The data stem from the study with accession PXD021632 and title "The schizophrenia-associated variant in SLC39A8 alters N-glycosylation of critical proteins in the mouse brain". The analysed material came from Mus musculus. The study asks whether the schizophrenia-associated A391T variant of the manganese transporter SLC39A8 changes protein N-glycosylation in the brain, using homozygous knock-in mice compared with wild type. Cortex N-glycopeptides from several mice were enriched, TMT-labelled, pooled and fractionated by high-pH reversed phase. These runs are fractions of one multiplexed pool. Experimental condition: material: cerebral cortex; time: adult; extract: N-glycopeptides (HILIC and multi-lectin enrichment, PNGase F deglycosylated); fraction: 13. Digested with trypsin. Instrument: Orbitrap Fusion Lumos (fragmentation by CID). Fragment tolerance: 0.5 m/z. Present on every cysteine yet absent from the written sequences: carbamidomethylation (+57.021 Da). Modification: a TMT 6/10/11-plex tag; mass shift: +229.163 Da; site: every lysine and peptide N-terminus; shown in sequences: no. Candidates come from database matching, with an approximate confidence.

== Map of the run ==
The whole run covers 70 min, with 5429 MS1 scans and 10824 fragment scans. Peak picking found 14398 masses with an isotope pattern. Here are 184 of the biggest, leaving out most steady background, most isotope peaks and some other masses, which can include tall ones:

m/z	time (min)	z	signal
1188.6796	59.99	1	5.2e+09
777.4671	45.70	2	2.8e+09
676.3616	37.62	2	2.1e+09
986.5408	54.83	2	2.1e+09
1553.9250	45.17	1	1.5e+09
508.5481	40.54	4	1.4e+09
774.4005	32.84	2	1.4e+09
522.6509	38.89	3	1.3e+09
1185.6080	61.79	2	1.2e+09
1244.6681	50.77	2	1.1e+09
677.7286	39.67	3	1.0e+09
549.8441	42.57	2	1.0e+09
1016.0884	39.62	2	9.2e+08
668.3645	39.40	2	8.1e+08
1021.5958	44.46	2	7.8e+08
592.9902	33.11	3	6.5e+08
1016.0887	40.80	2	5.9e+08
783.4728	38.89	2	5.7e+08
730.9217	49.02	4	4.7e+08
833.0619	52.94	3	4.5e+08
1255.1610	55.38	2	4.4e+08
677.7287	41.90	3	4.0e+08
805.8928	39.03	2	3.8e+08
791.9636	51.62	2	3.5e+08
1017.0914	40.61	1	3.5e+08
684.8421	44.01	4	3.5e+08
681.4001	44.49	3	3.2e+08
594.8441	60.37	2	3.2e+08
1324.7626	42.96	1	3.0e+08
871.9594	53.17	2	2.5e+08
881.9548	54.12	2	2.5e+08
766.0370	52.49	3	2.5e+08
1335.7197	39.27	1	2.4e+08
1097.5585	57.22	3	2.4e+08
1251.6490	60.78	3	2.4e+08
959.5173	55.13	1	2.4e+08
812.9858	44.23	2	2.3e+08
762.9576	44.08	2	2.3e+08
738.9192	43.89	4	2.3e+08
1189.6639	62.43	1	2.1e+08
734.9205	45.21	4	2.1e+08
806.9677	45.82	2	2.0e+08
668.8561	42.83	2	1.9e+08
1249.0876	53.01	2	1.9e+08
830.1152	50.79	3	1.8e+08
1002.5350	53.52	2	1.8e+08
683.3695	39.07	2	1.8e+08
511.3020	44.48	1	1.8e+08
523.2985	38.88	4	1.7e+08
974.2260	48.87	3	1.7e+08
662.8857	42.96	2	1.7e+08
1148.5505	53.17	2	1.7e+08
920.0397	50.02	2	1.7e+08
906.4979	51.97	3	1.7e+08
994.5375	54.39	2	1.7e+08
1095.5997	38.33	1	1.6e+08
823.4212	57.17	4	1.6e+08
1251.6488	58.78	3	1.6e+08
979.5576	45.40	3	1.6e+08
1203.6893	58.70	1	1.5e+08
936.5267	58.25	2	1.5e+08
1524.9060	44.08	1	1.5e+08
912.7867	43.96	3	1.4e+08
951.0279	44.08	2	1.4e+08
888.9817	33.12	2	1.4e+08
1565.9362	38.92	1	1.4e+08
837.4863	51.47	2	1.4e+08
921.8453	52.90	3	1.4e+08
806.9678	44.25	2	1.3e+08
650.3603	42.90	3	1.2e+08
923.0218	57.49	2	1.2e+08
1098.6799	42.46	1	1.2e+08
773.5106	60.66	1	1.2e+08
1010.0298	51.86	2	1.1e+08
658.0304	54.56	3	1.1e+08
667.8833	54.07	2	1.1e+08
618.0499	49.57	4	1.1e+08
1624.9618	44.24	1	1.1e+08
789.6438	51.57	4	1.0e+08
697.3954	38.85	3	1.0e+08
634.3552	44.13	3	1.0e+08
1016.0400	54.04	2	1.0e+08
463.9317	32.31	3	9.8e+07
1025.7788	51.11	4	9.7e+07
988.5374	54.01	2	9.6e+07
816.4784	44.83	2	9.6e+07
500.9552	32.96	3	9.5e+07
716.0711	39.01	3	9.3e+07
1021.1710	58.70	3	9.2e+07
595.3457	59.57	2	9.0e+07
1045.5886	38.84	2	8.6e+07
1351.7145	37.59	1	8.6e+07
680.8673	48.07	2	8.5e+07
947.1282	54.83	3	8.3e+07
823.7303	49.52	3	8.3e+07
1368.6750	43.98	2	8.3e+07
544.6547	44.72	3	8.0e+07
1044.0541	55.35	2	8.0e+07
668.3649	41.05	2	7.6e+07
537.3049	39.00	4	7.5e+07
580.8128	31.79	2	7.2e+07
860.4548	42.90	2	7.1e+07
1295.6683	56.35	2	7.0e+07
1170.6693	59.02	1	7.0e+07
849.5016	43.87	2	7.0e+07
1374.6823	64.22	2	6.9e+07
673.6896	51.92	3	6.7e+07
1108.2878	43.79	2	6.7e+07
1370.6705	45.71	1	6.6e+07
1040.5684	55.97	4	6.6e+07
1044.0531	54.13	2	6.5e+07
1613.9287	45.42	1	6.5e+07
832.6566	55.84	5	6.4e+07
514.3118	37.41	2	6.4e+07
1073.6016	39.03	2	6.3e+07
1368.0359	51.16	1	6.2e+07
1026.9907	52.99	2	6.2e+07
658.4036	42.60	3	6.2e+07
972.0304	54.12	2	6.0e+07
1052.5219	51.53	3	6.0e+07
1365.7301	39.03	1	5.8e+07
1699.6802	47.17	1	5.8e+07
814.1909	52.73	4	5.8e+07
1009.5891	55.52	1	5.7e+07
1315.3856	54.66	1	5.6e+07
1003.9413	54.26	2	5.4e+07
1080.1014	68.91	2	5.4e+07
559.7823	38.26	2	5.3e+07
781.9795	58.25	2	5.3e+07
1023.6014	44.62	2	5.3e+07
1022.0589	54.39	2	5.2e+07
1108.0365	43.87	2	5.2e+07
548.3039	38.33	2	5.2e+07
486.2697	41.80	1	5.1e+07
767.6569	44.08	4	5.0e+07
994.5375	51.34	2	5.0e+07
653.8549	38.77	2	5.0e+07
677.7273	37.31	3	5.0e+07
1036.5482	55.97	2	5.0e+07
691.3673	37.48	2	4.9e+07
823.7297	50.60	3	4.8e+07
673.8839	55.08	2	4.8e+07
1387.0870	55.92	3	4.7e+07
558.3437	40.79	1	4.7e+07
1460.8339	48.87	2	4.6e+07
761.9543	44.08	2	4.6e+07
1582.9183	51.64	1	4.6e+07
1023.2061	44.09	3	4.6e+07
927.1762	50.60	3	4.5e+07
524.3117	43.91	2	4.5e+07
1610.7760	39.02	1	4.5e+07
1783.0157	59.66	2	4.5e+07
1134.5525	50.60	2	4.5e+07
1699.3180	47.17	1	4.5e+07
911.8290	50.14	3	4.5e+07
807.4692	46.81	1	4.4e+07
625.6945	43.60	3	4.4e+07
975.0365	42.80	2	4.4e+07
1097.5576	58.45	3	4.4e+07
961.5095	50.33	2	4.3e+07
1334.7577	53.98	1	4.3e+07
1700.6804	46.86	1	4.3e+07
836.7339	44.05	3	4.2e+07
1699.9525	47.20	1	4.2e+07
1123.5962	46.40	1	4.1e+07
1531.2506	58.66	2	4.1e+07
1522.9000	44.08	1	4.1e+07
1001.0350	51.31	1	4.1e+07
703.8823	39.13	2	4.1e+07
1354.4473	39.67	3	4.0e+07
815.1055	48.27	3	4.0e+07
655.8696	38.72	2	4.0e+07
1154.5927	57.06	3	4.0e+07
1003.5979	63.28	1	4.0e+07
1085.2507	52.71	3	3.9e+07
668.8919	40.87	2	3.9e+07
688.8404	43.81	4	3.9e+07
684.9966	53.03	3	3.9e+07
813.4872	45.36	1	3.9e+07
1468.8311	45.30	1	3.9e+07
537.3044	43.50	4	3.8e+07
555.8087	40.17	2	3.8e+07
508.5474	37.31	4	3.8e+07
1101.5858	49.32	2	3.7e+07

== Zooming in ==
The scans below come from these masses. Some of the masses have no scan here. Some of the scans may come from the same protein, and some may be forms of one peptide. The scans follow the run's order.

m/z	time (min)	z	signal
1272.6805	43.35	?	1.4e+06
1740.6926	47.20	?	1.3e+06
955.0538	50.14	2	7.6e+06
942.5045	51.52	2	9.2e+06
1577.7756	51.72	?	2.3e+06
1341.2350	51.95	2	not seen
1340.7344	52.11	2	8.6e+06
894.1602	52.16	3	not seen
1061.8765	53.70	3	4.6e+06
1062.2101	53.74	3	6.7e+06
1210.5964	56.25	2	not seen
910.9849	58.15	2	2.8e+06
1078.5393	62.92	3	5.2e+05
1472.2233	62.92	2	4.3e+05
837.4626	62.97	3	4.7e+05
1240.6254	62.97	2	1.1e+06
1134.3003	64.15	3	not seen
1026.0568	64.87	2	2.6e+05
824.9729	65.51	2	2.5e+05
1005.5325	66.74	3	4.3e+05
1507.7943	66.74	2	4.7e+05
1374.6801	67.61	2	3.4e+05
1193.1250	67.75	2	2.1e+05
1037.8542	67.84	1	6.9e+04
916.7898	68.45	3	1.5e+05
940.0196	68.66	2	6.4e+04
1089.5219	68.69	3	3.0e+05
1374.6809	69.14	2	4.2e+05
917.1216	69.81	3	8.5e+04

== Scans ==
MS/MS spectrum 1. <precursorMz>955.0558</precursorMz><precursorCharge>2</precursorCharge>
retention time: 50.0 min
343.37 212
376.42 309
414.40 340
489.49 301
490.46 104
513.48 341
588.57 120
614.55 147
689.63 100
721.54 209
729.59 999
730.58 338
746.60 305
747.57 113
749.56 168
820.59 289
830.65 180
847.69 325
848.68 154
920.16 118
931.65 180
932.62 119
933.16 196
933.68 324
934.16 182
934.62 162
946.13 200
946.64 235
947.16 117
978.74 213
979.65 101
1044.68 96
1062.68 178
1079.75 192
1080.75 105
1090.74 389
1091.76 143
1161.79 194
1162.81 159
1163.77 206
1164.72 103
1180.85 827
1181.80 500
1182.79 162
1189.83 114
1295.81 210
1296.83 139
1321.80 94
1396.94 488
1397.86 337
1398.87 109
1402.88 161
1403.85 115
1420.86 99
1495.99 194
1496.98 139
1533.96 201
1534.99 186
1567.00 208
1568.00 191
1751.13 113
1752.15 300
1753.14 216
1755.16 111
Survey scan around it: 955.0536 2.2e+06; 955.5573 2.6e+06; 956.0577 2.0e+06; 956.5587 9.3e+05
Proposed peptides:
* LAVTN(deam)TTMTGTVLK - 99%
Interpreted peaks: b1 (343.37), y1 (376.42), b2 (414.40), y2 (489.49), y2 M+1 (490.46), b3 (513.48), y3 (588.57), b4 (614.55), y4 (689.63), b5 (729.59), b5 M+1 (730.58), y5 (746.60), y5 M+1 (747.57), b6 (830.65), y6 (847.69), y6 M+1 (848.68), b7 (931.65), b7 M+1 (932.62), precursor-H2O++ (946.13), y7 (978.74), y7 M+1 (979.65), b8-H2O (1044.68), b8 (1062.68), y8 (1079.75), y8 M+1 (1080.75), b9 (1163.77), b9 M+1 (1164.72), y9 (1180.85), y9 M+1 (1181.80), y10 (1295.81), y10 M+1 (1296.83), b11 (1321.80), y11 (1396.94), y11 M+1 (1397.86), b12-H2O (1402.88), b12 (1420.86), y12 (1495.99), y12 M+1 (1496.98), b13 (1533.96), b13 M+1 (1534.99), y13 (1567.00), y13 M+1 (1568.00)

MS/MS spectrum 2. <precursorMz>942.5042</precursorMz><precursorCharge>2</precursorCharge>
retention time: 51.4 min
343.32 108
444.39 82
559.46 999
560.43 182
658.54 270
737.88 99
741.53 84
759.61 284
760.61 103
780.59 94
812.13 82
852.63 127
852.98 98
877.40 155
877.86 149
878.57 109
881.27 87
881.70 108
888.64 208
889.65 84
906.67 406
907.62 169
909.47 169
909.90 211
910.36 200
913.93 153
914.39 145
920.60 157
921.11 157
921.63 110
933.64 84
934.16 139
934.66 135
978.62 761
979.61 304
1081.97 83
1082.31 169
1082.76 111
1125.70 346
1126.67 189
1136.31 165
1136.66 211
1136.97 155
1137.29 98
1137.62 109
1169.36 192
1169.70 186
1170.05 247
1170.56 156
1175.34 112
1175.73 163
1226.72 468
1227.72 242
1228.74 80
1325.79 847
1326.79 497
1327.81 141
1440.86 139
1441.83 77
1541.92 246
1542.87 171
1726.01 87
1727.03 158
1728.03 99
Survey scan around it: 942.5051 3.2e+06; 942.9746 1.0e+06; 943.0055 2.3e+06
Proposed peptides:
* LTN(deam)VTFPTGQVSSFR - 99%
Interpreted peaks: b1 (343.32), b2 (444.39), b3 (559.46), b3 M+1 (560.43), b4 (658.54), b5-H2O (741.53), b5 (759.61), b5 M+1 (760.61), y7 (780.59), y8 (881.70), b6-H2O (888.64), b6 (906.67), b6 M+1 (907.62), precursor-H2O++ (933.64), y9 (978.62), y9 M+1 (979.61), y10 (1125.70), y10 M+1 (1126.67), y11 (1226.72), y11 M+1 (1227.72), y12 (1325.79), y12 M+1 (1326.79), y13 (1440.86), y13 M+1 (1441.83), y14 (1541.92), y14 M+1 (1542.87)

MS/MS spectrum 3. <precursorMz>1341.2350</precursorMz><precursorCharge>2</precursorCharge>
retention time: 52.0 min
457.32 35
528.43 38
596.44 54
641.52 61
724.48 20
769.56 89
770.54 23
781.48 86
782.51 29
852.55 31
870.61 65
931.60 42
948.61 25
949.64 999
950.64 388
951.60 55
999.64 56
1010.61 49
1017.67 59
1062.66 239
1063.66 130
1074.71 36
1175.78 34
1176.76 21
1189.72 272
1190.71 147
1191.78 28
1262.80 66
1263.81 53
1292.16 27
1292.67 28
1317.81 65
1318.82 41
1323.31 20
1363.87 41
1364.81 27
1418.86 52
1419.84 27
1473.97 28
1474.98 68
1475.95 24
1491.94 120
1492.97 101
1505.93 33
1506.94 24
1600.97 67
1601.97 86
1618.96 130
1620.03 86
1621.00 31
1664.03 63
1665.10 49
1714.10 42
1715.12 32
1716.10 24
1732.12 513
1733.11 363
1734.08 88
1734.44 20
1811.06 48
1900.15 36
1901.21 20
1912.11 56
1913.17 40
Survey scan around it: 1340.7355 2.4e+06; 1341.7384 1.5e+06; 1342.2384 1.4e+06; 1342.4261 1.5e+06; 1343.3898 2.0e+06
Proposed peptides:
* QVALQTFGN(deam)QTSIIPAGGAGYK picked at isotope +1 - 90%
Interpreted peaks: b2 (457.32), b3 (528.43), y3 (596.44), b4 (641.52), y5 (724.48), b5 (769.56), b5 M+1 (770.54), y6 (781.48), y6 M+1 (782.51), b6 (870.61), y8-H2O (931.60), y8 (949.64), y8 M+1 (950.64), b7-H2O (999.64), b7 (1017.67), y9 (1062.66), y9 M+1 (1063.66), b8 (1074.71), y10 (1175.78), y10 M+1 (1176.76), b9 (1189.72), b9 M+1 (1190.71), y11 (1262.80), y11 M+1 (1263.81), b10 (1317.81), b10 M+1 (1318.82), y12 (1363.87), y12 M+1 (1364.81), b11 (1418.86), b11 M+1 (1419.84), y13-H2O (1473.97), y13-NH3 (1474.98), y13-NH3 M+1 (1475.95), y13 (1491.94), y13 M+1 (1492.97), b12 (1505.93), b12 M+1 (1506.94), b13-H2O (1600.97), b13-NH3 (1601.97), b13 (1618.96), b13 M+1 (1620.03), y15 (1664.03), y15 M+1 (1665.10), b14-H2O (1714.10), b14 (1732.12), b14 M+1 (1733.11), b16 (1900.15), b16 M+1 (1901.21), y17 (1912.11), y17 M+1 (1913.17)

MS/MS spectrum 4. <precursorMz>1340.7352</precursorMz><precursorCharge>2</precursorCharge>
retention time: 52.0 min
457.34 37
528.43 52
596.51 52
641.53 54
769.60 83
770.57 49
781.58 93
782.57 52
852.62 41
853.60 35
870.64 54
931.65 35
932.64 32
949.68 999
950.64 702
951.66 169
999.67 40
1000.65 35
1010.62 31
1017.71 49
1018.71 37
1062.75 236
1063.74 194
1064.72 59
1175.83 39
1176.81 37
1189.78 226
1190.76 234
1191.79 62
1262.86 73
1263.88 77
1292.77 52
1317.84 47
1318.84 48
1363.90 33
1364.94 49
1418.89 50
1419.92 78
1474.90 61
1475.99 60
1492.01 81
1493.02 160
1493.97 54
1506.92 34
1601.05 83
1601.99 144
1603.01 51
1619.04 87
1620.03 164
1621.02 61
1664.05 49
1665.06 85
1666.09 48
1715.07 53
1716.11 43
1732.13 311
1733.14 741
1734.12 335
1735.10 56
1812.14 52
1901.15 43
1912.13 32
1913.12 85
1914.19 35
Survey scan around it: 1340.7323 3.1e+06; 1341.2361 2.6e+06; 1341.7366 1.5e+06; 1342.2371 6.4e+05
Proposed peptides:
* QVALQTFGN(deam)QTSIIPAGGAGYK - 95%
Interpreted peaks: b2 (457.34), b3 (528.43), y3 (596.51), b4 (641.53), b5 (769.60), b5 M+1 (770.57), y6 (781.58), y6 M+1 (782.57), b6 (870.64), y8-H2O (931.65), y8 (949.68), y8 M+1 (950.64), b7-H2O (999.67), b7 (1017.71), b7 M+1 (1018.71), y9 (1062.75), y9 M+1 (1063.74), y10 (1175.83), b9 (1189.78), y11 (1262.86), b10 (1317.84), b10 M+1 (1318.84), y12 (1363.90), b11 (1418.89), y13-NH3 (1474.90), y13-NH3 M+1 (1475.99), y13 (1492.01), b13-H2O (1601.05), b13-NH3 (1601.99), b13-NH3 M+1 (1603.01), b13 (1619.04), y15 (1664.05), b14-NH3 (1715.07), b14-NH3 M+1 (1716.11), b14 (1732.13), b15-NH3 (1812.14), y17 (1912.13)

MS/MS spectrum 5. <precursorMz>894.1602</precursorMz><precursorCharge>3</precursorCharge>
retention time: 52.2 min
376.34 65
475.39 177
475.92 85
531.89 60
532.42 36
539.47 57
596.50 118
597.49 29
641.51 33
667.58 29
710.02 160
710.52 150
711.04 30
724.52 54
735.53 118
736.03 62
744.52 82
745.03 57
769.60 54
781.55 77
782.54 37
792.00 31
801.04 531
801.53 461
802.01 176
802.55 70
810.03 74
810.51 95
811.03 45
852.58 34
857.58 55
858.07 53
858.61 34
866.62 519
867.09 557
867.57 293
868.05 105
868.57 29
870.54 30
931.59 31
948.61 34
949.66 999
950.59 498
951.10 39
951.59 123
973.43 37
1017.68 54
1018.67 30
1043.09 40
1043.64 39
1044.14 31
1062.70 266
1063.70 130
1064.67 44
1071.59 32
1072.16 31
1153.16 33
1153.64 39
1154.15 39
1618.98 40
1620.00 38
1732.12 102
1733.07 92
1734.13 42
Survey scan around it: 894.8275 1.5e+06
The same neutral mass as scan 4, at another charge and at about the same time. The peaks in common include that scan's b6, b7, b13, b14, y3, y6, y8 and y9.
Proposed peptides:
* QVALQTFGN(deam)QTSIIPAGGAGYK - 65%
* QVALQTFGNQ(deam)TSIIPAGGAGYK - 25%
Interpreted peaks for the leading candidate: y1 (376.34), y8++ (475.39), y9++ (531.89), y2 (539.47), y3 (596.50), y3 M+1 (597.49), b4 (641.51), y4 (667.58), b11++ (710.02), y5 (724.52), b12-H2O++ (744.52), b5 (769.60), y6 (781.55), y6 M+1 (782.54), b13-H2O++ (801.04), b13++ (810.03), b14-H2O++ (857.58), b14++ (866.62), b6 (870.54), y8-H2O (931.59), y8 (949.66), b7 (1017.68), b7 M+1 (1018.67), b19++ (1043.09), y9 (1062.70), y9 M+1 (1063.70), b20++ (1071.59), b13 (1618.98), b13 M+1 (1620.00), b14 (1732.12), b14 M+1 (1733.07)

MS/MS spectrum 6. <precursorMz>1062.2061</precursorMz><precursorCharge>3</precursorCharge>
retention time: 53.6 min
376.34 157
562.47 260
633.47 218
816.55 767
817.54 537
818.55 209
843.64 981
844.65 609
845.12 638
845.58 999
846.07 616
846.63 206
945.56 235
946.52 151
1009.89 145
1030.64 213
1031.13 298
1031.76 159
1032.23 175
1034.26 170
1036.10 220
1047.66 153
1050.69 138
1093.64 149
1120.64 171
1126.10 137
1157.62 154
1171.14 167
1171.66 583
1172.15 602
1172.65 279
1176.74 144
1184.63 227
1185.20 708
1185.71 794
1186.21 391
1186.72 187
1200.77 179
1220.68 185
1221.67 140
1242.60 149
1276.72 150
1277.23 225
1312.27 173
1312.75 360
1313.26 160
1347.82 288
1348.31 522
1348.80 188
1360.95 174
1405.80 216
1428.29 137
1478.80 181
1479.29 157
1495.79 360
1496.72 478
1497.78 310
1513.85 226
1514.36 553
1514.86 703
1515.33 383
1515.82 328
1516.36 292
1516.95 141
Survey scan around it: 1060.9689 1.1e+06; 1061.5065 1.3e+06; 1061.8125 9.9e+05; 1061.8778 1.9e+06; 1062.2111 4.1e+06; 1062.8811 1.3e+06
Proposed peptides:
* TCPLDEFQCN(deam)N(deam)TLCKPLAWK - 55%
* TCPLDEFQ(deam)CN(deam)NTLCKPLAWK - 35%
Interpreted peaks for the leading candidate: y1 (376.34), y2 (562.47), y3 (633.47), b5 (816.55), y5 (843.64), y5 M+1 (844.65), y10++ (845.58), b6 (945.56), b6 M+1 (946.52), y14++ (1120.64), b15++ (1171.66), y15++ (1185.20), y6 (1200.77), b8 (1220.68), b8 M+1 (1221.67), y16++ (1242.60), b17++ (1276.72), b18++ (1312.27), y18++ (1347.82), y7 (1360.95), b10 (1495.79)

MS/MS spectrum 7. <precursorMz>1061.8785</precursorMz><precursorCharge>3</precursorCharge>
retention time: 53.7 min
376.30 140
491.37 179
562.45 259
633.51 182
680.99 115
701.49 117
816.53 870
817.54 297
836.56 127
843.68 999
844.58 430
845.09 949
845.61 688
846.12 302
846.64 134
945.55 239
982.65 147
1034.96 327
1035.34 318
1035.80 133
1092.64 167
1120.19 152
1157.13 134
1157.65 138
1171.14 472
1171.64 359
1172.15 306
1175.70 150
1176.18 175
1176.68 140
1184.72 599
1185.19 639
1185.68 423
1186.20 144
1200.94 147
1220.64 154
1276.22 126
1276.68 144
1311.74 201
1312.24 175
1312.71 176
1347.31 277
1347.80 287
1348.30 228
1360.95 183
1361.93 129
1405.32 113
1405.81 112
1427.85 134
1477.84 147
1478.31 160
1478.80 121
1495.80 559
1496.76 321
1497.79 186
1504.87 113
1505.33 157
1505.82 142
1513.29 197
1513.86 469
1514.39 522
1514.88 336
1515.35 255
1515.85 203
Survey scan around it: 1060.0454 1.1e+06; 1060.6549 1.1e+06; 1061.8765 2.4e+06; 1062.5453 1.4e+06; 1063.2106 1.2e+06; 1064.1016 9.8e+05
Proposed peptides:
* TCPLDEFQCN(deam)NTLCKPLAWK - 90%
* TCPLDEFQCNN(deam)TLCKPLAWK - 5%
Interpreted peaks for the leading candidate: y1 (376.30), b2 (491.37), y2 (562.45), y3 (633.51), y7++ (680.99), b4 (701.49), b5 (816.53), b5 M+1 (817.54), y5 (843.68), y5 M+1 (844.58), y10++ (845.09), b6 (945.55), y12++ (982.65), b7 (1092.64), y14++ (1120.19), b15++ (1171.14), y15-H2O++ (1175.70), y15++ (1184.72), y6 (1200.94), b8 (1220.64), b17++ (1276.22), b18++ (1311.74), y18++ (1347.31), y7 (1360.95), y7 M+1 (1361.93), b10 (1495.80), b10 M+1 (1496.76)

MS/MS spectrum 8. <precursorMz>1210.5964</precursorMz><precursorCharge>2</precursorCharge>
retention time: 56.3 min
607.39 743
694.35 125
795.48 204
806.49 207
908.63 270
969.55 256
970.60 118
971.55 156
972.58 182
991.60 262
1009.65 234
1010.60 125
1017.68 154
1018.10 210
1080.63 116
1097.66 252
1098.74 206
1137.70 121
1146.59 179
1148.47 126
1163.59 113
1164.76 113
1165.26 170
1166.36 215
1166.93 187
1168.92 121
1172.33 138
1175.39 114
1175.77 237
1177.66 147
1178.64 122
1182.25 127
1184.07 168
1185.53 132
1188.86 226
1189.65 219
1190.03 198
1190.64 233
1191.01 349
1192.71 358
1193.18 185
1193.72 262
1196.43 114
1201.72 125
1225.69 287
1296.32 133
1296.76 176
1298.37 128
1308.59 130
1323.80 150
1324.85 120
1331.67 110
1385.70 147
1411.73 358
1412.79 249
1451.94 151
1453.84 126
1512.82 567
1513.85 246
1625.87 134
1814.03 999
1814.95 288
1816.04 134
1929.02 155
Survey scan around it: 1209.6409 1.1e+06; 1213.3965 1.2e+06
Proposed peptides:
* VYN(deam)STLTWQQYGFLCGPR - 99%
Interpreted peaks: b3 (607.39), b4 (694.35), b5 (795.48), y7 (806.49), b6 (908.63), y8 (969.55), y8 M+1 (970.60), b7-H2O (991.60), b7 (1009.65), b7 M+1 (1010.60), y9-NH3 (1080.63), y9 (1097.66), y9 M+1 (1098.74), b8-H2O (1177.66), precursor-H2O++ (1201.72), y10 (1225.69), b9 (1323.80), b9 M+1 (1324.85), y11 (1411.73), y11 M+1 (1412.79), b10 (1451.94), y12 (1512.82), y12 M+1 (1513.85), y13 (1625.87), y15 (1814.03), y15 M+1 (1814.95), y16 (1929.02)

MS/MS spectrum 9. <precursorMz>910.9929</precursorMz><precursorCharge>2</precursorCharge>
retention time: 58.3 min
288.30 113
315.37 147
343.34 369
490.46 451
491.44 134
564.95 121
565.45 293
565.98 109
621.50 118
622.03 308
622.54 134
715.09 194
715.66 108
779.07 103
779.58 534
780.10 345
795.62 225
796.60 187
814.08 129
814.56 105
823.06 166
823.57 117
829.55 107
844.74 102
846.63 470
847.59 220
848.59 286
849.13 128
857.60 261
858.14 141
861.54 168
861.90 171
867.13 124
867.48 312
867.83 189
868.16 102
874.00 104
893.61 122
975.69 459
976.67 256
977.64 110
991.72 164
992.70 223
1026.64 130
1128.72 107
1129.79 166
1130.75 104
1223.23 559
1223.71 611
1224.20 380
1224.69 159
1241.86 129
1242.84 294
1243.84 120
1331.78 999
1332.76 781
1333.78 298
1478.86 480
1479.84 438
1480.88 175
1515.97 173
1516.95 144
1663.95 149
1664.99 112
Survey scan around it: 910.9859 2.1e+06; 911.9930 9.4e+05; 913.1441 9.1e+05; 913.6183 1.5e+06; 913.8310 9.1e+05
Proposed peptides:
* IFPSGN(deam)VTNILEMR - 25%
Interpreted peaks: y2-H2O (288.30), a1 (315.37), b1 (343.34), b2 (490.46), b2 M+1 (491.44), b6-NH3 (829.55), b6 (846.63), b6 M+1 (847.59), y8 (975.69), y8 M+1 (976.67), y12 (1331.78), y12 M+1 (1332.76), y13 (1478.86), y13 M+1 (1479.84), b12 (1515.97), b12 M+1 (1516.95)

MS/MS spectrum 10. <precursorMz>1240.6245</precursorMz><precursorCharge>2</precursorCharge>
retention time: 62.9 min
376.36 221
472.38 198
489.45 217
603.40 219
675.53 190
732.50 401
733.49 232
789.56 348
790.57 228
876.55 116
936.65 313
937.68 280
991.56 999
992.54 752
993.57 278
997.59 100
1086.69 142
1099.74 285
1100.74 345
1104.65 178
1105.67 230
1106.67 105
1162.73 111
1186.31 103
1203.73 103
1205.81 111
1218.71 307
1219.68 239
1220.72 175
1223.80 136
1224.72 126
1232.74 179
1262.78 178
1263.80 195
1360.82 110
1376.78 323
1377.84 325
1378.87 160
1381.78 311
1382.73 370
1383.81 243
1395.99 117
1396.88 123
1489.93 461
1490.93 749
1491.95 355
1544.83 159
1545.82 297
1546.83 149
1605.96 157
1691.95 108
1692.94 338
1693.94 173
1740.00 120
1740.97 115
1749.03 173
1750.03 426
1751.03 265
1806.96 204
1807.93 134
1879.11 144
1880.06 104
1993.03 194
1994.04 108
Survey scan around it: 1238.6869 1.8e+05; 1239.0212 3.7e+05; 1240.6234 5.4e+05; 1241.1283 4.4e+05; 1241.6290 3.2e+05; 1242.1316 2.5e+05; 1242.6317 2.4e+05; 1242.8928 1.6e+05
Proposed peptides:
* ELMEGSDLNYYFNWIK - 99%
Interpreted peaks: y1 (376.36), b2 (472.38), y2 (489.45), b3 (603.40), y3 (675.53), b4 (732.50), b4 M+1 (733.49), y4 (789.56), y4 M+1 (790.57), b6 (876.55), y5 (936.65), b7 (991.56), b7 M+1 (992.54), b8-H2O (1086.69), y6 (1099.74), b8 (1104.65), b9 (1218.71), b9 M+1 (1219.68), y7 (1262.78), y8 (1376.78), y8 M+1 (1377.84), b10 (1381.78), y9 (1489.93), b11 (1544.83), y11 (1691.95), y12 (1749.03)

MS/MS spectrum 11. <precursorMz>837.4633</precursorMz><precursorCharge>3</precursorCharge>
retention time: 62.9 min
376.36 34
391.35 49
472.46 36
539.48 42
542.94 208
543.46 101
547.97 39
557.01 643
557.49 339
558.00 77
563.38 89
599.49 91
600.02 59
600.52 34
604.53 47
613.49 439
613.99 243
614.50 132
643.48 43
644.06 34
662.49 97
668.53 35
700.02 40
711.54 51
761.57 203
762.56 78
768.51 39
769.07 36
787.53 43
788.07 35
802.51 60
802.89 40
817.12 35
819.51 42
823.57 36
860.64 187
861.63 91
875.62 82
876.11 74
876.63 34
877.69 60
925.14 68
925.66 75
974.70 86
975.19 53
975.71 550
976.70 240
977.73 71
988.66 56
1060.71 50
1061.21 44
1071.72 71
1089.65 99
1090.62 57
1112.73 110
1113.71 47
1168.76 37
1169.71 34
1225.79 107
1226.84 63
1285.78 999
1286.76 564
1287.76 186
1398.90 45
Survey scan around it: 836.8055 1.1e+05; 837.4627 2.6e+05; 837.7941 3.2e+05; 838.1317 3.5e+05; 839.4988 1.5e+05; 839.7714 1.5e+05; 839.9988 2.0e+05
Proposed peptides:
* GLLTFVDHLPVTQVVVGDTN(deam)R - 95%
Interpreted peaks: y3 (391.35), b8++ (557.01), y5 (563.38), b9++ (613.49), y12++ (643.48), y6 (662.49), y13++ (700.02), b11++ (711.54), b5 or y7 (761.57), y14++ (768.51), b6 or y8 (860.64), b14++ or y16++ (875.62), b15++ (925.14), b16++ (974.70), b7 (975.71), b7 M+1 (976.70), y9 (988.66), b18++ (1060.71), y10 (1089.65), y10 M+1 (1090.62), b8 or y20++ (1112.73), b20++ (1168.76), b9 (1225.79), b9 M+1 (1226.84), y12 (1285.78), y12 M+1 (1286.76), y13 (1398.90)

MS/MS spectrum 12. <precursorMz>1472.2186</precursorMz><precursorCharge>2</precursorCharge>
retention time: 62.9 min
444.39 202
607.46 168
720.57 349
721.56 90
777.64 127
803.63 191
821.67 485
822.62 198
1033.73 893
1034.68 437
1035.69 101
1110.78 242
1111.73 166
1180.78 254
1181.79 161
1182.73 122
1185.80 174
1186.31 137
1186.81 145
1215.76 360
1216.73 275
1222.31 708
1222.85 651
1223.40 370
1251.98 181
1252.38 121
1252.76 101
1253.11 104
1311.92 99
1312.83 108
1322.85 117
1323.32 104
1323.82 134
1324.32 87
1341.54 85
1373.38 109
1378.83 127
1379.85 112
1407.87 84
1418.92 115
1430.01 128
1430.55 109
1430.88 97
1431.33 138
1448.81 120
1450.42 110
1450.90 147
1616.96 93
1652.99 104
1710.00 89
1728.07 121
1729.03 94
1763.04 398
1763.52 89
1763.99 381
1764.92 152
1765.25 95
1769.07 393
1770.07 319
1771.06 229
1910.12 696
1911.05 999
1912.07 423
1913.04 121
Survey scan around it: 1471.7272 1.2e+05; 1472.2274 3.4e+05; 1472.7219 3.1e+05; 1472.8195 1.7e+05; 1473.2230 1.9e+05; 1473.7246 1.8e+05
Proposed peptides:
* VDYLTPDFPSLSYPNYYTLMTGR picked at isotope +1 - 75%
* VDYLTPDFPSLSYPN(deam)YYTLMTGR - 5%
Interpreted peaks for the leading candidate: b2 (444.39), b3 (607.46), b4 (720.57), b4 M+1 (721.56), b5-H2O (803.63), b5 (821.67), b5 M+1 (822.62), b7 (1033.73), b7 M+1 (1034.68), b8 (1180.78), b8 M+1 (1181.79), y10 (1215.76), y10 M+1 (1216.73), y11 (1378.83), y11 M+1 (1379.85), y12-NH3 (1448.81), b13-H2O (1710.00), b13 (1728.07), b13 M+1 (1729.03), y15 (1763.04), y16 (1910.12)

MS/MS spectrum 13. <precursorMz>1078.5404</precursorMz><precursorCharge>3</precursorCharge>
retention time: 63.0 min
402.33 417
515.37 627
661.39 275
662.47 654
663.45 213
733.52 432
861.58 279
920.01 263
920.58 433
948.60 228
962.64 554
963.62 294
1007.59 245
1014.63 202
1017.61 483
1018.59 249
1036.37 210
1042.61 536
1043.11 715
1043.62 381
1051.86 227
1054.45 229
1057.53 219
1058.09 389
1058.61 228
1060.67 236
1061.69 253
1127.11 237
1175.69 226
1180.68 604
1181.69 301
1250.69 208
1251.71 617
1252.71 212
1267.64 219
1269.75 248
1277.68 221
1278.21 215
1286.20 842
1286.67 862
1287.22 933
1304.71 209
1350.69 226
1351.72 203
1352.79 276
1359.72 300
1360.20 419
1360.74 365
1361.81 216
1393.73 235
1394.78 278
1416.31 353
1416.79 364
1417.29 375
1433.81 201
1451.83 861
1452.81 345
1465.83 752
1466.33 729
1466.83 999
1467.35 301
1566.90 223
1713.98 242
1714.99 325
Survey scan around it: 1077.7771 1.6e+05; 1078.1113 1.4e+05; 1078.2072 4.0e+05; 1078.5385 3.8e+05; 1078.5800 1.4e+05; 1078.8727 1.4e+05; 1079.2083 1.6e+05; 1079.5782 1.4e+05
Proposed peptides:
* CGTLQDLYATVDFGTGN(deam)NITQAFLVQR picked at isotope +1 - 90%
Interpreted peaks: y3 (402.33), y4 (515.37), b4 (661.39), y5 (662.47), y5 M+1 (663.45), y6 (733.52), y7 (861.58), y8 (962.64), y8 M+1 (963.62), b7 (1017.61), b7 M+1 (1018.59), y9-NH3 (1058.61), b19-H2O++ (1127.11), b8 (1180.68), b8 M+1 (1181.69), b21++ (1250.69), b9 (1251.71), b9 M+1 (1252.71), b22++ (1286.20), y11 (1304.71), b23-H2O++ (1350.69), b10 (1352.79), b23++ (1359.72), y12 (1361.81), y25++ (1393.73), b24++ (1416.31), b11-H2O (1433.81), b11 (1451.83), b11 M+1 (1452.81), b25++ (1465.83), b12 (1566.90), b13 (1713.98)

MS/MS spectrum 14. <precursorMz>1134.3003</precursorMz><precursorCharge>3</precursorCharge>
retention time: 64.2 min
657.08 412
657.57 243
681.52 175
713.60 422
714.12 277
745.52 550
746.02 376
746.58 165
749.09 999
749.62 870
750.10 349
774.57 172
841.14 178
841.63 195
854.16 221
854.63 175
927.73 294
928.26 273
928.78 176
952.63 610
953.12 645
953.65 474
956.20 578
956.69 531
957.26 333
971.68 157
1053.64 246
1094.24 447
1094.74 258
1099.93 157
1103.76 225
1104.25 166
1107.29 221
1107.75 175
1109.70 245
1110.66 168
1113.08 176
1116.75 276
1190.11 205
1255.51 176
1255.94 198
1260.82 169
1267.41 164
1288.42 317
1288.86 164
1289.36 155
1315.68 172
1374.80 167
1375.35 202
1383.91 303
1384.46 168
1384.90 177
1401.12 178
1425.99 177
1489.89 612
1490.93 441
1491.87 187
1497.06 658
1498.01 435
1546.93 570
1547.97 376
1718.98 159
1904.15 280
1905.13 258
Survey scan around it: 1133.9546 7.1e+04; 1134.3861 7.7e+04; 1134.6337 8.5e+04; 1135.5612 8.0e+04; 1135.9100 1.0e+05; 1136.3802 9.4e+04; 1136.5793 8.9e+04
Proposed peptides:
* KPLDDTLALAPLFGPPLESAFDEQK picked at isotope +1 - 85%
Interpreted peaks: b8++ (657.08), b9++ (713.60), y11++ (745.52), b10++ (749.09), b12++ (854.16), b13++ (927.73), y15++ (952.63), b14++ (956.20), y7 (1053.64), b17++ (1109.70), y10-H2O (1374.80), b22-H2O++ (1375.35), b22++ (1384.46), b9 (1425.99), y11 (1489.89), y11 M+1 (1490.93), b10 (1497.06), b10 M+1 (1498.01), y12 (1546.93), y12 M+1 (1547.97), y15 (1904.15), y15 M+1 (1905.13)

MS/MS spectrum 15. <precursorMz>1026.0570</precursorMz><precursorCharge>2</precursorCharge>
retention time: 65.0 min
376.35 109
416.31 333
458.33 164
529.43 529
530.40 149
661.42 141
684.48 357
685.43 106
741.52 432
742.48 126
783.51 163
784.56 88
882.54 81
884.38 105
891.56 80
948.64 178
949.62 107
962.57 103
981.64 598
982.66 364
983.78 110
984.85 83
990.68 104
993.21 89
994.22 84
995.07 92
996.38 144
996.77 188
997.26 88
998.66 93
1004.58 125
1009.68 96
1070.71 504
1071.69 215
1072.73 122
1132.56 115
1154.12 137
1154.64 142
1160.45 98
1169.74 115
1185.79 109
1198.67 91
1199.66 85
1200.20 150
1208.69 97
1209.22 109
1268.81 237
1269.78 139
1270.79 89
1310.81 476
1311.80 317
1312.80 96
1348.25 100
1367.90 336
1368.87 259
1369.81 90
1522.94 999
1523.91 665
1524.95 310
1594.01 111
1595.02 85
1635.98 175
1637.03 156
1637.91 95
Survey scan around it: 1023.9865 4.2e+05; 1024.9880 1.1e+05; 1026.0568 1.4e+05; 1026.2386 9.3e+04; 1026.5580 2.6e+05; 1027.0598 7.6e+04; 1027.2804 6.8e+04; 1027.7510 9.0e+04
Proposed peptides:
* WLPN(deam)LTDVVVPEPWR - 98%
Interpreted peaks: b1 (416.31), y3 (458.33), b2 (529.43), b2 M+1 (530.40), y5 (684.48), y5 M+1 (685.43), b4 (741.52), b4 M+1 (742.48), y6 (783.51), y6 M+1 (784.56), y7 (882.54), y8 (981.64), y8 M+1 (982.66), b7 (1070.71), b7 M+1 (1071.69), b8 (1169.74), b9 (1268.81), b9 M+1 (1269.78), y11 (1310.81), y11 M+1 (1311.80), b10 (1367.90), b10 M+1 (1368.87), y13 (1522.94), y13 M+1 (1523.91), b12 (1594.01), b12 M+1 (1595.02), y14 (1635.98), y14 M+1 (1637.03)

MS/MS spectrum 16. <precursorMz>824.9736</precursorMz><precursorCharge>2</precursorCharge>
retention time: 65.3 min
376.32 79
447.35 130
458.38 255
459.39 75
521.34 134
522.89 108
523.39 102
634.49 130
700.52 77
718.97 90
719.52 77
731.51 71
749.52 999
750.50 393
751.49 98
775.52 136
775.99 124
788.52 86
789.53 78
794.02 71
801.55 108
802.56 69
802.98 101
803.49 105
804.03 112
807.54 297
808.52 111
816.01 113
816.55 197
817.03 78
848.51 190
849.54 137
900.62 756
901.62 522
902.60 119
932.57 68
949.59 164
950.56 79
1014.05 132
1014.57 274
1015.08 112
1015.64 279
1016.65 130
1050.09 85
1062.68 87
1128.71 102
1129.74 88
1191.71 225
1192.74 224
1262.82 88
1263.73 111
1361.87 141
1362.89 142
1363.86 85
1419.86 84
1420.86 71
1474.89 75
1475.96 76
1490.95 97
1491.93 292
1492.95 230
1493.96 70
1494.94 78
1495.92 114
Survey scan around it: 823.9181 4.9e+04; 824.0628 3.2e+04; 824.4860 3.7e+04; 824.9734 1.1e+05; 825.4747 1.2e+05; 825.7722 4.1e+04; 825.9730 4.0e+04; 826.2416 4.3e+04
Proposed peptides:
* GSFLN(deam)VTLEAVLR - 99%
Interpreted peaks: y4 (458.38), y4 M+1 (459.39), b3 (521.34), b4 (634.49), y6 (700.52), b5-H2O (731.51), b5 (749.52), b5 M+1 (750.50), y7 (801.55), y7 M+1 (802.56), precursor-H2O++ (816.01), b6 (848.51), y8 (900.62), y8 M+1 (901.62), b7-NH3 (932.57), b7 (949.59), b7 M+1 (950.56), y9 (1015.64), y9 M+1 (1016.65), b8 (1062.68), y10 (1128.71), y10 M+1 (1129.74), b9 (1191.71), b10 (1262.82), b11 (1361.87), y12 (1362.89), y12 M+1 (1363.86), b12 (1474.89), b12 M+1 (1475.96)

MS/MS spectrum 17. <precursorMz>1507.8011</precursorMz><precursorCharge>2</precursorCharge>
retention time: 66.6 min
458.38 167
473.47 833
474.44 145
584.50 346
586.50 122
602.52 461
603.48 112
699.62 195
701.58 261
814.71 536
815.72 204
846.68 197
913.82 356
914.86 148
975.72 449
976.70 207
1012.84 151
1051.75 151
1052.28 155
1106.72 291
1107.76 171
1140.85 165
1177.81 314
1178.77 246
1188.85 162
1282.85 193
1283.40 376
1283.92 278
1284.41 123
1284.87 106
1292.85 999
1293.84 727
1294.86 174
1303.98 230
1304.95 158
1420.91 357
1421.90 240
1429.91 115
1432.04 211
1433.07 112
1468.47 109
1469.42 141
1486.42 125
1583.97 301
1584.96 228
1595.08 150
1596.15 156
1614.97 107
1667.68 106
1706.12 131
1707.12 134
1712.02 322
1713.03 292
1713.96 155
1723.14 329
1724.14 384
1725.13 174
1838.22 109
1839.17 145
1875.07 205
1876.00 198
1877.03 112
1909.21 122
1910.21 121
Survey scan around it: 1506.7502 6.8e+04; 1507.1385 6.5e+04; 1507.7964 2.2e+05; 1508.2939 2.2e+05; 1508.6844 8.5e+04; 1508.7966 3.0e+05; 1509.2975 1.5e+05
Proposed peptides:
* LDQLFEMADQYQYQVVLVEPK - 99%
Interpreted peaks: b2 (458.38), y2 (473.47), y2 M+1 (474.44), y3-H2O (584.50), b3 (586.50), y3 (602.52), y3 M+1 (603.48), b4 (699.62), y4 (701.58), y5 (814.71), y5 M+1 (815.72), b5 (846.68), y6 (913.82), y6 M+1 (914.86), b6 (975.72), b6 M+1 (976.70), y7 (1012.84), b7 (1106.72), b7 M+1 (1107.76), y8 (1140.85), b8 (1177.81), b8 M+1 (1178.77), b9 (1292.85), b9 M+1 (1293.84), y9 (1303.98), y9 M+1 (1304.95), b10 (1420.91), b10 M+1 (1421.90), y10 (1432.04), y10 M+1 (1433.07), b11 (1583.97), b11 M+1 (1584.96), y11 (1595.08), y11 M+1 (1596.15), y12-NH3 (1706.12), y12-NH3 M+1 (1707.12), b12 (1712.02), b12 M+1 (1713.03), y12 (1723.14), y12 M+1 (1724.14), y13 (1838.22), y13 M+1 (1839.17), b13 (1875.07), b13 M+1 (1876.00), y14 (1909.21), y14 M+1 (1910.21)

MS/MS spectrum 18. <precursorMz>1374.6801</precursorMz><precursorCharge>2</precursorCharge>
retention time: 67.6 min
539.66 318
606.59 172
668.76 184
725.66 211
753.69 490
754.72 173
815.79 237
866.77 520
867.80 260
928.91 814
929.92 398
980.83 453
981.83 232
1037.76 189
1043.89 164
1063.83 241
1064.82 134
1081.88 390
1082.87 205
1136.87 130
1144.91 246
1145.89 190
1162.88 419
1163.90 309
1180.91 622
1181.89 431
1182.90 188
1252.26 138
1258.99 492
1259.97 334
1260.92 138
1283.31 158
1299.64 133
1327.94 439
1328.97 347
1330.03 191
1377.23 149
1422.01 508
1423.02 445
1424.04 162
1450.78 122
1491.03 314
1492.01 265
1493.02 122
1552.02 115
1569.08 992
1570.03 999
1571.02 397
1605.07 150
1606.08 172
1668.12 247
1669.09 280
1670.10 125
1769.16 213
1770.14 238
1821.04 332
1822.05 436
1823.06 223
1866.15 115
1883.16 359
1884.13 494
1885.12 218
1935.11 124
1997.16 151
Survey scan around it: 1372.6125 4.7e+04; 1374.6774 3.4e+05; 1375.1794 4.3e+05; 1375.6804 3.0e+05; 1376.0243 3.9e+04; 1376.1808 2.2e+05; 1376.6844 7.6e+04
Proposed peptides:
* N(deam)CTFINTVFYNTDLFEYK - 90%
Interpreted peaks: y2 (539.66), b3 (606.59), y3 (668.76), a4 (725.66), b4 (753.69), b4 M+1 (754.72), y4 (815.79), b5 (866.77), b5 M+1 (867.80), y5 (928.91), y5 M+1 (929.92), b6 (980.83), b6 M+1 (981.83), y6 (1043.89), b7-H2O (1063.83), b7 (1081.88), b7 M+1 (1082.87), y7 (1144.91), y7 M+1 (1145.89), b8-H2O (1162.88), b8-H2O M+1 (1163.90), b8 (1180.91), b8 M+1 (1181.89), y8 (1258.99), y8 M+1 (1259.97), b9 (1327.94), b9 M+1 (1328.97), y9 (1422.01), y9 M+1 (1423.02), b10 (1491.03), b10 M+1 (1492.01), y10-NH3 (1552.02), y10 (1569.08), y10 M+1 (1570.03), b11 (1605.07), b11 M+1 (1606.08), y11 (1668.12), y11 M+1 (1669.09), y12 (1769.16), y12 M+1 (1770.14), b13 (1821.04), b13 M+1 (1822.05), y13-NH3 (1866.15), y13 (1883.16), y13 M+1 (1884.13)

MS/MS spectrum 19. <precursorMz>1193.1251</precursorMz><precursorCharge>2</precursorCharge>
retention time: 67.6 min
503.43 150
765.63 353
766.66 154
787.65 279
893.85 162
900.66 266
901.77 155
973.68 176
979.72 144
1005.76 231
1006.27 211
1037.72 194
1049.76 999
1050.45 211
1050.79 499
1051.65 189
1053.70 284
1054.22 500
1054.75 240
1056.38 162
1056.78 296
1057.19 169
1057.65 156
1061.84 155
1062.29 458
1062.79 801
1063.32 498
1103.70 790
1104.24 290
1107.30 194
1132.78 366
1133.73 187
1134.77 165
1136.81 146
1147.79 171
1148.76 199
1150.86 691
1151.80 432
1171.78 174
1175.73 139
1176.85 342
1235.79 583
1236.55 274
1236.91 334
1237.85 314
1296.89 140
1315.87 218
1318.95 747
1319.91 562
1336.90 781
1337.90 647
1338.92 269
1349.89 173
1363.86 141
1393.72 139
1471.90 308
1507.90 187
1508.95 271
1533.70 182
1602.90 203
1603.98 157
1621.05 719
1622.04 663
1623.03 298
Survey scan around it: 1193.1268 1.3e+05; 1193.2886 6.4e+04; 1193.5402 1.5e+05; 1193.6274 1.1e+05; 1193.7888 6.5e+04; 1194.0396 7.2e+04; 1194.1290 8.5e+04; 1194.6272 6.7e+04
Proposed peptides:
* SAASYALGSISVGNLPEYLPF - 85%
Interpreted peaks: y6 (765.63), y6 M+1 (766.66), b9 (1037.72), y9 (1049.76), b10-H2O (1132.78), b10-H2O M+1 (1133.73), y10 (1148.76), b10 (1150.86), b10 M+1 (1151.80), y11 (1235.79), b12 (1336.90), b12 M+1 (1337.90), b14 (1507.90), b15 (1621.05), b15 M+1 (1622.04)

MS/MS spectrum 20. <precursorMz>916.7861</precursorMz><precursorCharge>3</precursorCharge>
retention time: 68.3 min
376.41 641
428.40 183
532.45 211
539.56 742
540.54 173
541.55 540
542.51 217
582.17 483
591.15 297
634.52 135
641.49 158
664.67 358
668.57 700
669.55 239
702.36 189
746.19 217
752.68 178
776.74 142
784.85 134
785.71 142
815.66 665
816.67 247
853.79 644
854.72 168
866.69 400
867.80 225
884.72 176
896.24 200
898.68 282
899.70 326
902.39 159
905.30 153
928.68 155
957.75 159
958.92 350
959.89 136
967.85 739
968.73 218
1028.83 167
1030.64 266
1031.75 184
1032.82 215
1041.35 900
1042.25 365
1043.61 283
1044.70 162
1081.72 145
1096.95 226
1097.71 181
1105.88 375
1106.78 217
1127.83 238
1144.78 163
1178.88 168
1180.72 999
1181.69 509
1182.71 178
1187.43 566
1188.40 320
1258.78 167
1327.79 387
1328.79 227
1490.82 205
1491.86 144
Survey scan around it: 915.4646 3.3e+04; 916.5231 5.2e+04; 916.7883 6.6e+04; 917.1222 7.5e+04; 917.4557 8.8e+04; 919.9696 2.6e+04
Same neutral mass as scan 18, at another charge. Recurring here: scan 18's b10, y2, y3, y4, y5, y6, y7 and y8.
Proposed peptides:
* N(deam)CTFINTVFYNTDLFEYK - 75%
* NCTFIN(deam)TVFYNTDLFEYK - 20%
Interpreted peaks for the leading candidate: y1 (376.41), y2 (539.56), y2 M+1 (540.54), b9++ (664.67), y3 (668.57), y3 M+1 (669.55), b10++ (746.19), y10++ (784.85), y4 (815.66), y4 M+1 (816.67), b12++ (853.79), b5 (866.69), b5 M+1 (867.80), y5 (928.68), b14-H2O++ (958.92), b14++ (967.85), b15++ (1041.35), y6 (1043.61), y6 M+1 (1044.70), b7 (1081.72), b16-H2O++ (1096.95), b16++ (1105.88), y7 (1144.78), b8 (1180.72), b8 M+1 (1181.69), b17++ (1187.43), y8 (1258.78), b9 (1327.79), b9 M+1 (1328.79), b10 (1490.82), b10 M+1 (1491.86)

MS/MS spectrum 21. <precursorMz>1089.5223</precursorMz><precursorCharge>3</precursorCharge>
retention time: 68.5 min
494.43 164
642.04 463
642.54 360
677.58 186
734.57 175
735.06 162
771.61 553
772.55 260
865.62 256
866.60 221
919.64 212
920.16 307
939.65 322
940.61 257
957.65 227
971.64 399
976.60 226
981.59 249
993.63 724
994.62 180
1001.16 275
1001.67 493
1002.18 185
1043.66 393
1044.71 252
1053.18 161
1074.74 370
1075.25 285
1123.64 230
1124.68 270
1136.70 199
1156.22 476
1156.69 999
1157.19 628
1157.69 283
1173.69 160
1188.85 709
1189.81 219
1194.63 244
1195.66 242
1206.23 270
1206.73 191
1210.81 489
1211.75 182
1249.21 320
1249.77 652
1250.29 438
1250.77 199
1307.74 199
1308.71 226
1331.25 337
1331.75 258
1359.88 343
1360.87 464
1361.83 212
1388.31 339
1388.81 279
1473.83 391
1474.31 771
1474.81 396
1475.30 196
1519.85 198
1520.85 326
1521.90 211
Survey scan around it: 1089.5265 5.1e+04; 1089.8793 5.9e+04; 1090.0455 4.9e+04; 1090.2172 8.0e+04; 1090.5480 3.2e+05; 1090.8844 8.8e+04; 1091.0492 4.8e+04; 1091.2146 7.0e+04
Proposed peptides: none found

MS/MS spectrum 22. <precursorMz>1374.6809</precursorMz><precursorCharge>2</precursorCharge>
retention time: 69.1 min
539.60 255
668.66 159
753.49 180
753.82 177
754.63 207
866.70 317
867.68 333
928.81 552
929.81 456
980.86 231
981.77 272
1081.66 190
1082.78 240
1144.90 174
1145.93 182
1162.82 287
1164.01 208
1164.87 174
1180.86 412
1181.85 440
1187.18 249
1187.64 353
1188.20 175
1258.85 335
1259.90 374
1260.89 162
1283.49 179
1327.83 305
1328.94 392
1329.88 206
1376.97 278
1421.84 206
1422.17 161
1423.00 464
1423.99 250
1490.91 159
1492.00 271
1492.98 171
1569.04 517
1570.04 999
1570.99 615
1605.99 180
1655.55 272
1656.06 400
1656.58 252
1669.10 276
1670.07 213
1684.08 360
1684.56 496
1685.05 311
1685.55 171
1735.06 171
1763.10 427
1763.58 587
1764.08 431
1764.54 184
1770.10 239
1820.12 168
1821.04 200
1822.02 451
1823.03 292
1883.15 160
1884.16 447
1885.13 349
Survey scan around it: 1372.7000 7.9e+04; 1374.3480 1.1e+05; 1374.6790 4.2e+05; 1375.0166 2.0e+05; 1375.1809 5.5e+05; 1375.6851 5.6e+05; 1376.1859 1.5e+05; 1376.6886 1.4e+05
Same precursor as scan 18, but 2 min later. The peaks in common include that scan's y2, y3, y5, y7, y8, y9, y10 and y13.
Proposed peptides:
* N(deam)CTFINTVFYNTDLFEYK - 80%
* NCTFIN(deam)TVFYNTDLFEYK - 10%
Interpreted peaks for the leading candidate: y2 (539.60), y3 (668.66), b4 (753.49), b5 (866.70), y5 (928.81), b6 (980.86), b7 (1081.66), y7 (1144.90), b8-H2O (1162.82), b8-H2O M+1 (1164.01), b8 (1180.86), y8 (1258.85), b9 (1327.83), y9 (1421.84), b10 (1490.91), y10 (1569.04), y13 (1883.15)

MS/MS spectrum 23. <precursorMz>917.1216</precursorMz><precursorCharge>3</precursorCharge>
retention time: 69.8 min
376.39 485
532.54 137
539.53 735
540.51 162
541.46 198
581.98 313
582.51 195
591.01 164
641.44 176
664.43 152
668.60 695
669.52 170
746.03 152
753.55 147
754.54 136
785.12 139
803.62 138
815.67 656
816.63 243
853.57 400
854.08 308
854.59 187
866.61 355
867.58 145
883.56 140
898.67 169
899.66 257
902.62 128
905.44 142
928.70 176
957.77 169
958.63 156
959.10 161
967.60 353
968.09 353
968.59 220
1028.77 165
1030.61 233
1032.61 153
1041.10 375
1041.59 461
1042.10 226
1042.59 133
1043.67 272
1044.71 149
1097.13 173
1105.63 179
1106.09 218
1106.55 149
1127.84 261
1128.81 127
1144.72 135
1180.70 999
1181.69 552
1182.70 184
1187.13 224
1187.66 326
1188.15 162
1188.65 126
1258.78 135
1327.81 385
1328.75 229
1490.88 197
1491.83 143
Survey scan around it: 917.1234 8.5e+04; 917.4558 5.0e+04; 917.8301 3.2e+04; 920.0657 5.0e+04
Proposed peptides:
* N(deam)CTFINTVFYNTDLFEYK picked at isotope +1 - 85%
Interpreted peaks: y1 (376.39), y2 (539.53), y2 M+1 (540.51), b9++ (664.43), y3 (668.60), y3 M+1 (669.52), b10++ (746.03), b4 (753.55), y10++ (785.12), y4 (815.67), y4 M+1 (816.63), b12++ (853.57), b5 (866.61), b5 M+1 (867.58), y5 (928.70), b14++ (967.60), b15++ (1041.10), y6 (1043.67), y6 M+1 (1044.71), b16++ (1105.63), y7 (1144.72), b8 (1180.70), b8 M+1 (1181.69), b17++ (1187.13), y8 (1258.78), b9 (1327.81), b9 M+1 (1328.75), b10 (1490.88), b10 M+1 (1491.83)

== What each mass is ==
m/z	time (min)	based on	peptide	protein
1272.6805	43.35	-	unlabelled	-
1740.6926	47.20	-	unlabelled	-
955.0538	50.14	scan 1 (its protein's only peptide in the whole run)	LAVTN(deam)TTMTGTVLK	Stim1 (rests on one peptide)
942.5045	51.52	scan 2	LTN(deam)VTFPTGQVSSFR	Tenm4
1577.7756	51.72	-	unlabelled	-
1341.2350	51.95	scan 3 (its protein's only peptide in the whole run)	QVALQTFGN(deam)QTSIIPAGGAGYK picked at isotope +1	Bpnt2 (rests on one peptide)
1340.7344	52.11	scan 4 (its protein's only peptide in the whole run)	QVALQTFGN(deam)QTSIIPAGGAGYK	Bpnt2 (rests on one peptide)
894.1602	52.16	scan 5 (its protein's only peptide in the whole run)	QVALQTFGN(deam)QTSIIPAGGAGYK (site uncertain)	Bpnt2 (rests on one peptide)
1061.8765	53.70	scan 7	TCPLDEFQCN(deam)NTLCKPLAWK (site uncertain)	Lrp1
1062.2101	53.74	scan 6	TCPLDEFQCN(deam)N(deam)TLCKPLAWK (site uncertain)	Lrp1
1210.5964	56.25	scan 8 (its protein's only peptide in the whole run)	VYN(deam)STLTWQQYGFLCGPR	Wfs1 (rests on one peptide)
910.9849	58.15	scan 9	IFPSGN(deam)VTNILEMR (only a guess)	Tenm4, if the peptide is right
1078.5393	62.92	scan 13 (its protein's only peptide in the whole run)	CGTLQDLYATVDFGTGN(deam)NITQAFLVQR picked at isotope +1	Glb1 (rests on one peptide)
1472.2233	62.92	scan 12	VDYLTPDFPSLSYPNYYTLMTGR picked at isotope +1 (uncertain)	Enpp6
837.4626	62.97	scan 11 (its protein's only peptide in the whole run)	GLLTFVDHLPVTQVVVGDTN(deam)R	Cntnap1 (rests on one peptide)
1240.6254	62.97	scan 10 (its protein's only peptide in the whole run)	ELMEGSDLNYYFNWIK	Atp6v1h (rests on one peptide)
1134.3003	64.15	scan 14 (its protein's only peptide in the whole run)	KPLDDTLALAPLFGPPLESAFDEQK picked at isotope +1	Sgip1 (rests on one peptide)
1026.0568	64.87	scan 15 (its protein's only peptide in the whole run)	WLPN(deam)LTDVVVPEPWR	Fjx1 (rests on one peptide)
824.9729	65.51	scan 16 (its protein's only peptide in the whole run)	GSFLN(deam)VTLEAVLR	Gdpd5 (rests on one peptide)
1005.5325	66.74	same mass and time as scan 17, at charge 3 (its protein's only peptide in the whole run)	LDQLFEMADQYQYQVVLVEPK	Cnp (rests on one peptide)
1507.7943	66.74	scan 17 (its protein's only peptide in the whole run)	LDQLFEMADQYQYQVVLVEPK	Cnp (rests on one peptide)
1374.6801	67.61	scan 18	N(deam)CTFINTVFYNTDLFEYK	Sv2a
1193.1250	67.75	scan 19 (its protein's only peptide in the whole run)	SAASYALGSISVGNLPEYLPF	Cand1 (rests on one peptide)
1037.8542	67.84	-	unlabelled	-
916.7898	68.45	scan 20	N(deam)CTFINTVFYNTDLFEYK (site uncertain)	Sv2a
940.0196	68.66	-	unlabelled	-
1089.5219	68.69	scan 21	unlabelled	-
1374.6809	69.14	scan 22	N(deam)CTFINTVFYNTDLFEYK (site uncertain)	Sv2a
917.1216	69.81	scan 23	N(deam)CTFINTVFYNTDLFEYK picked at isotope +1	Sv2a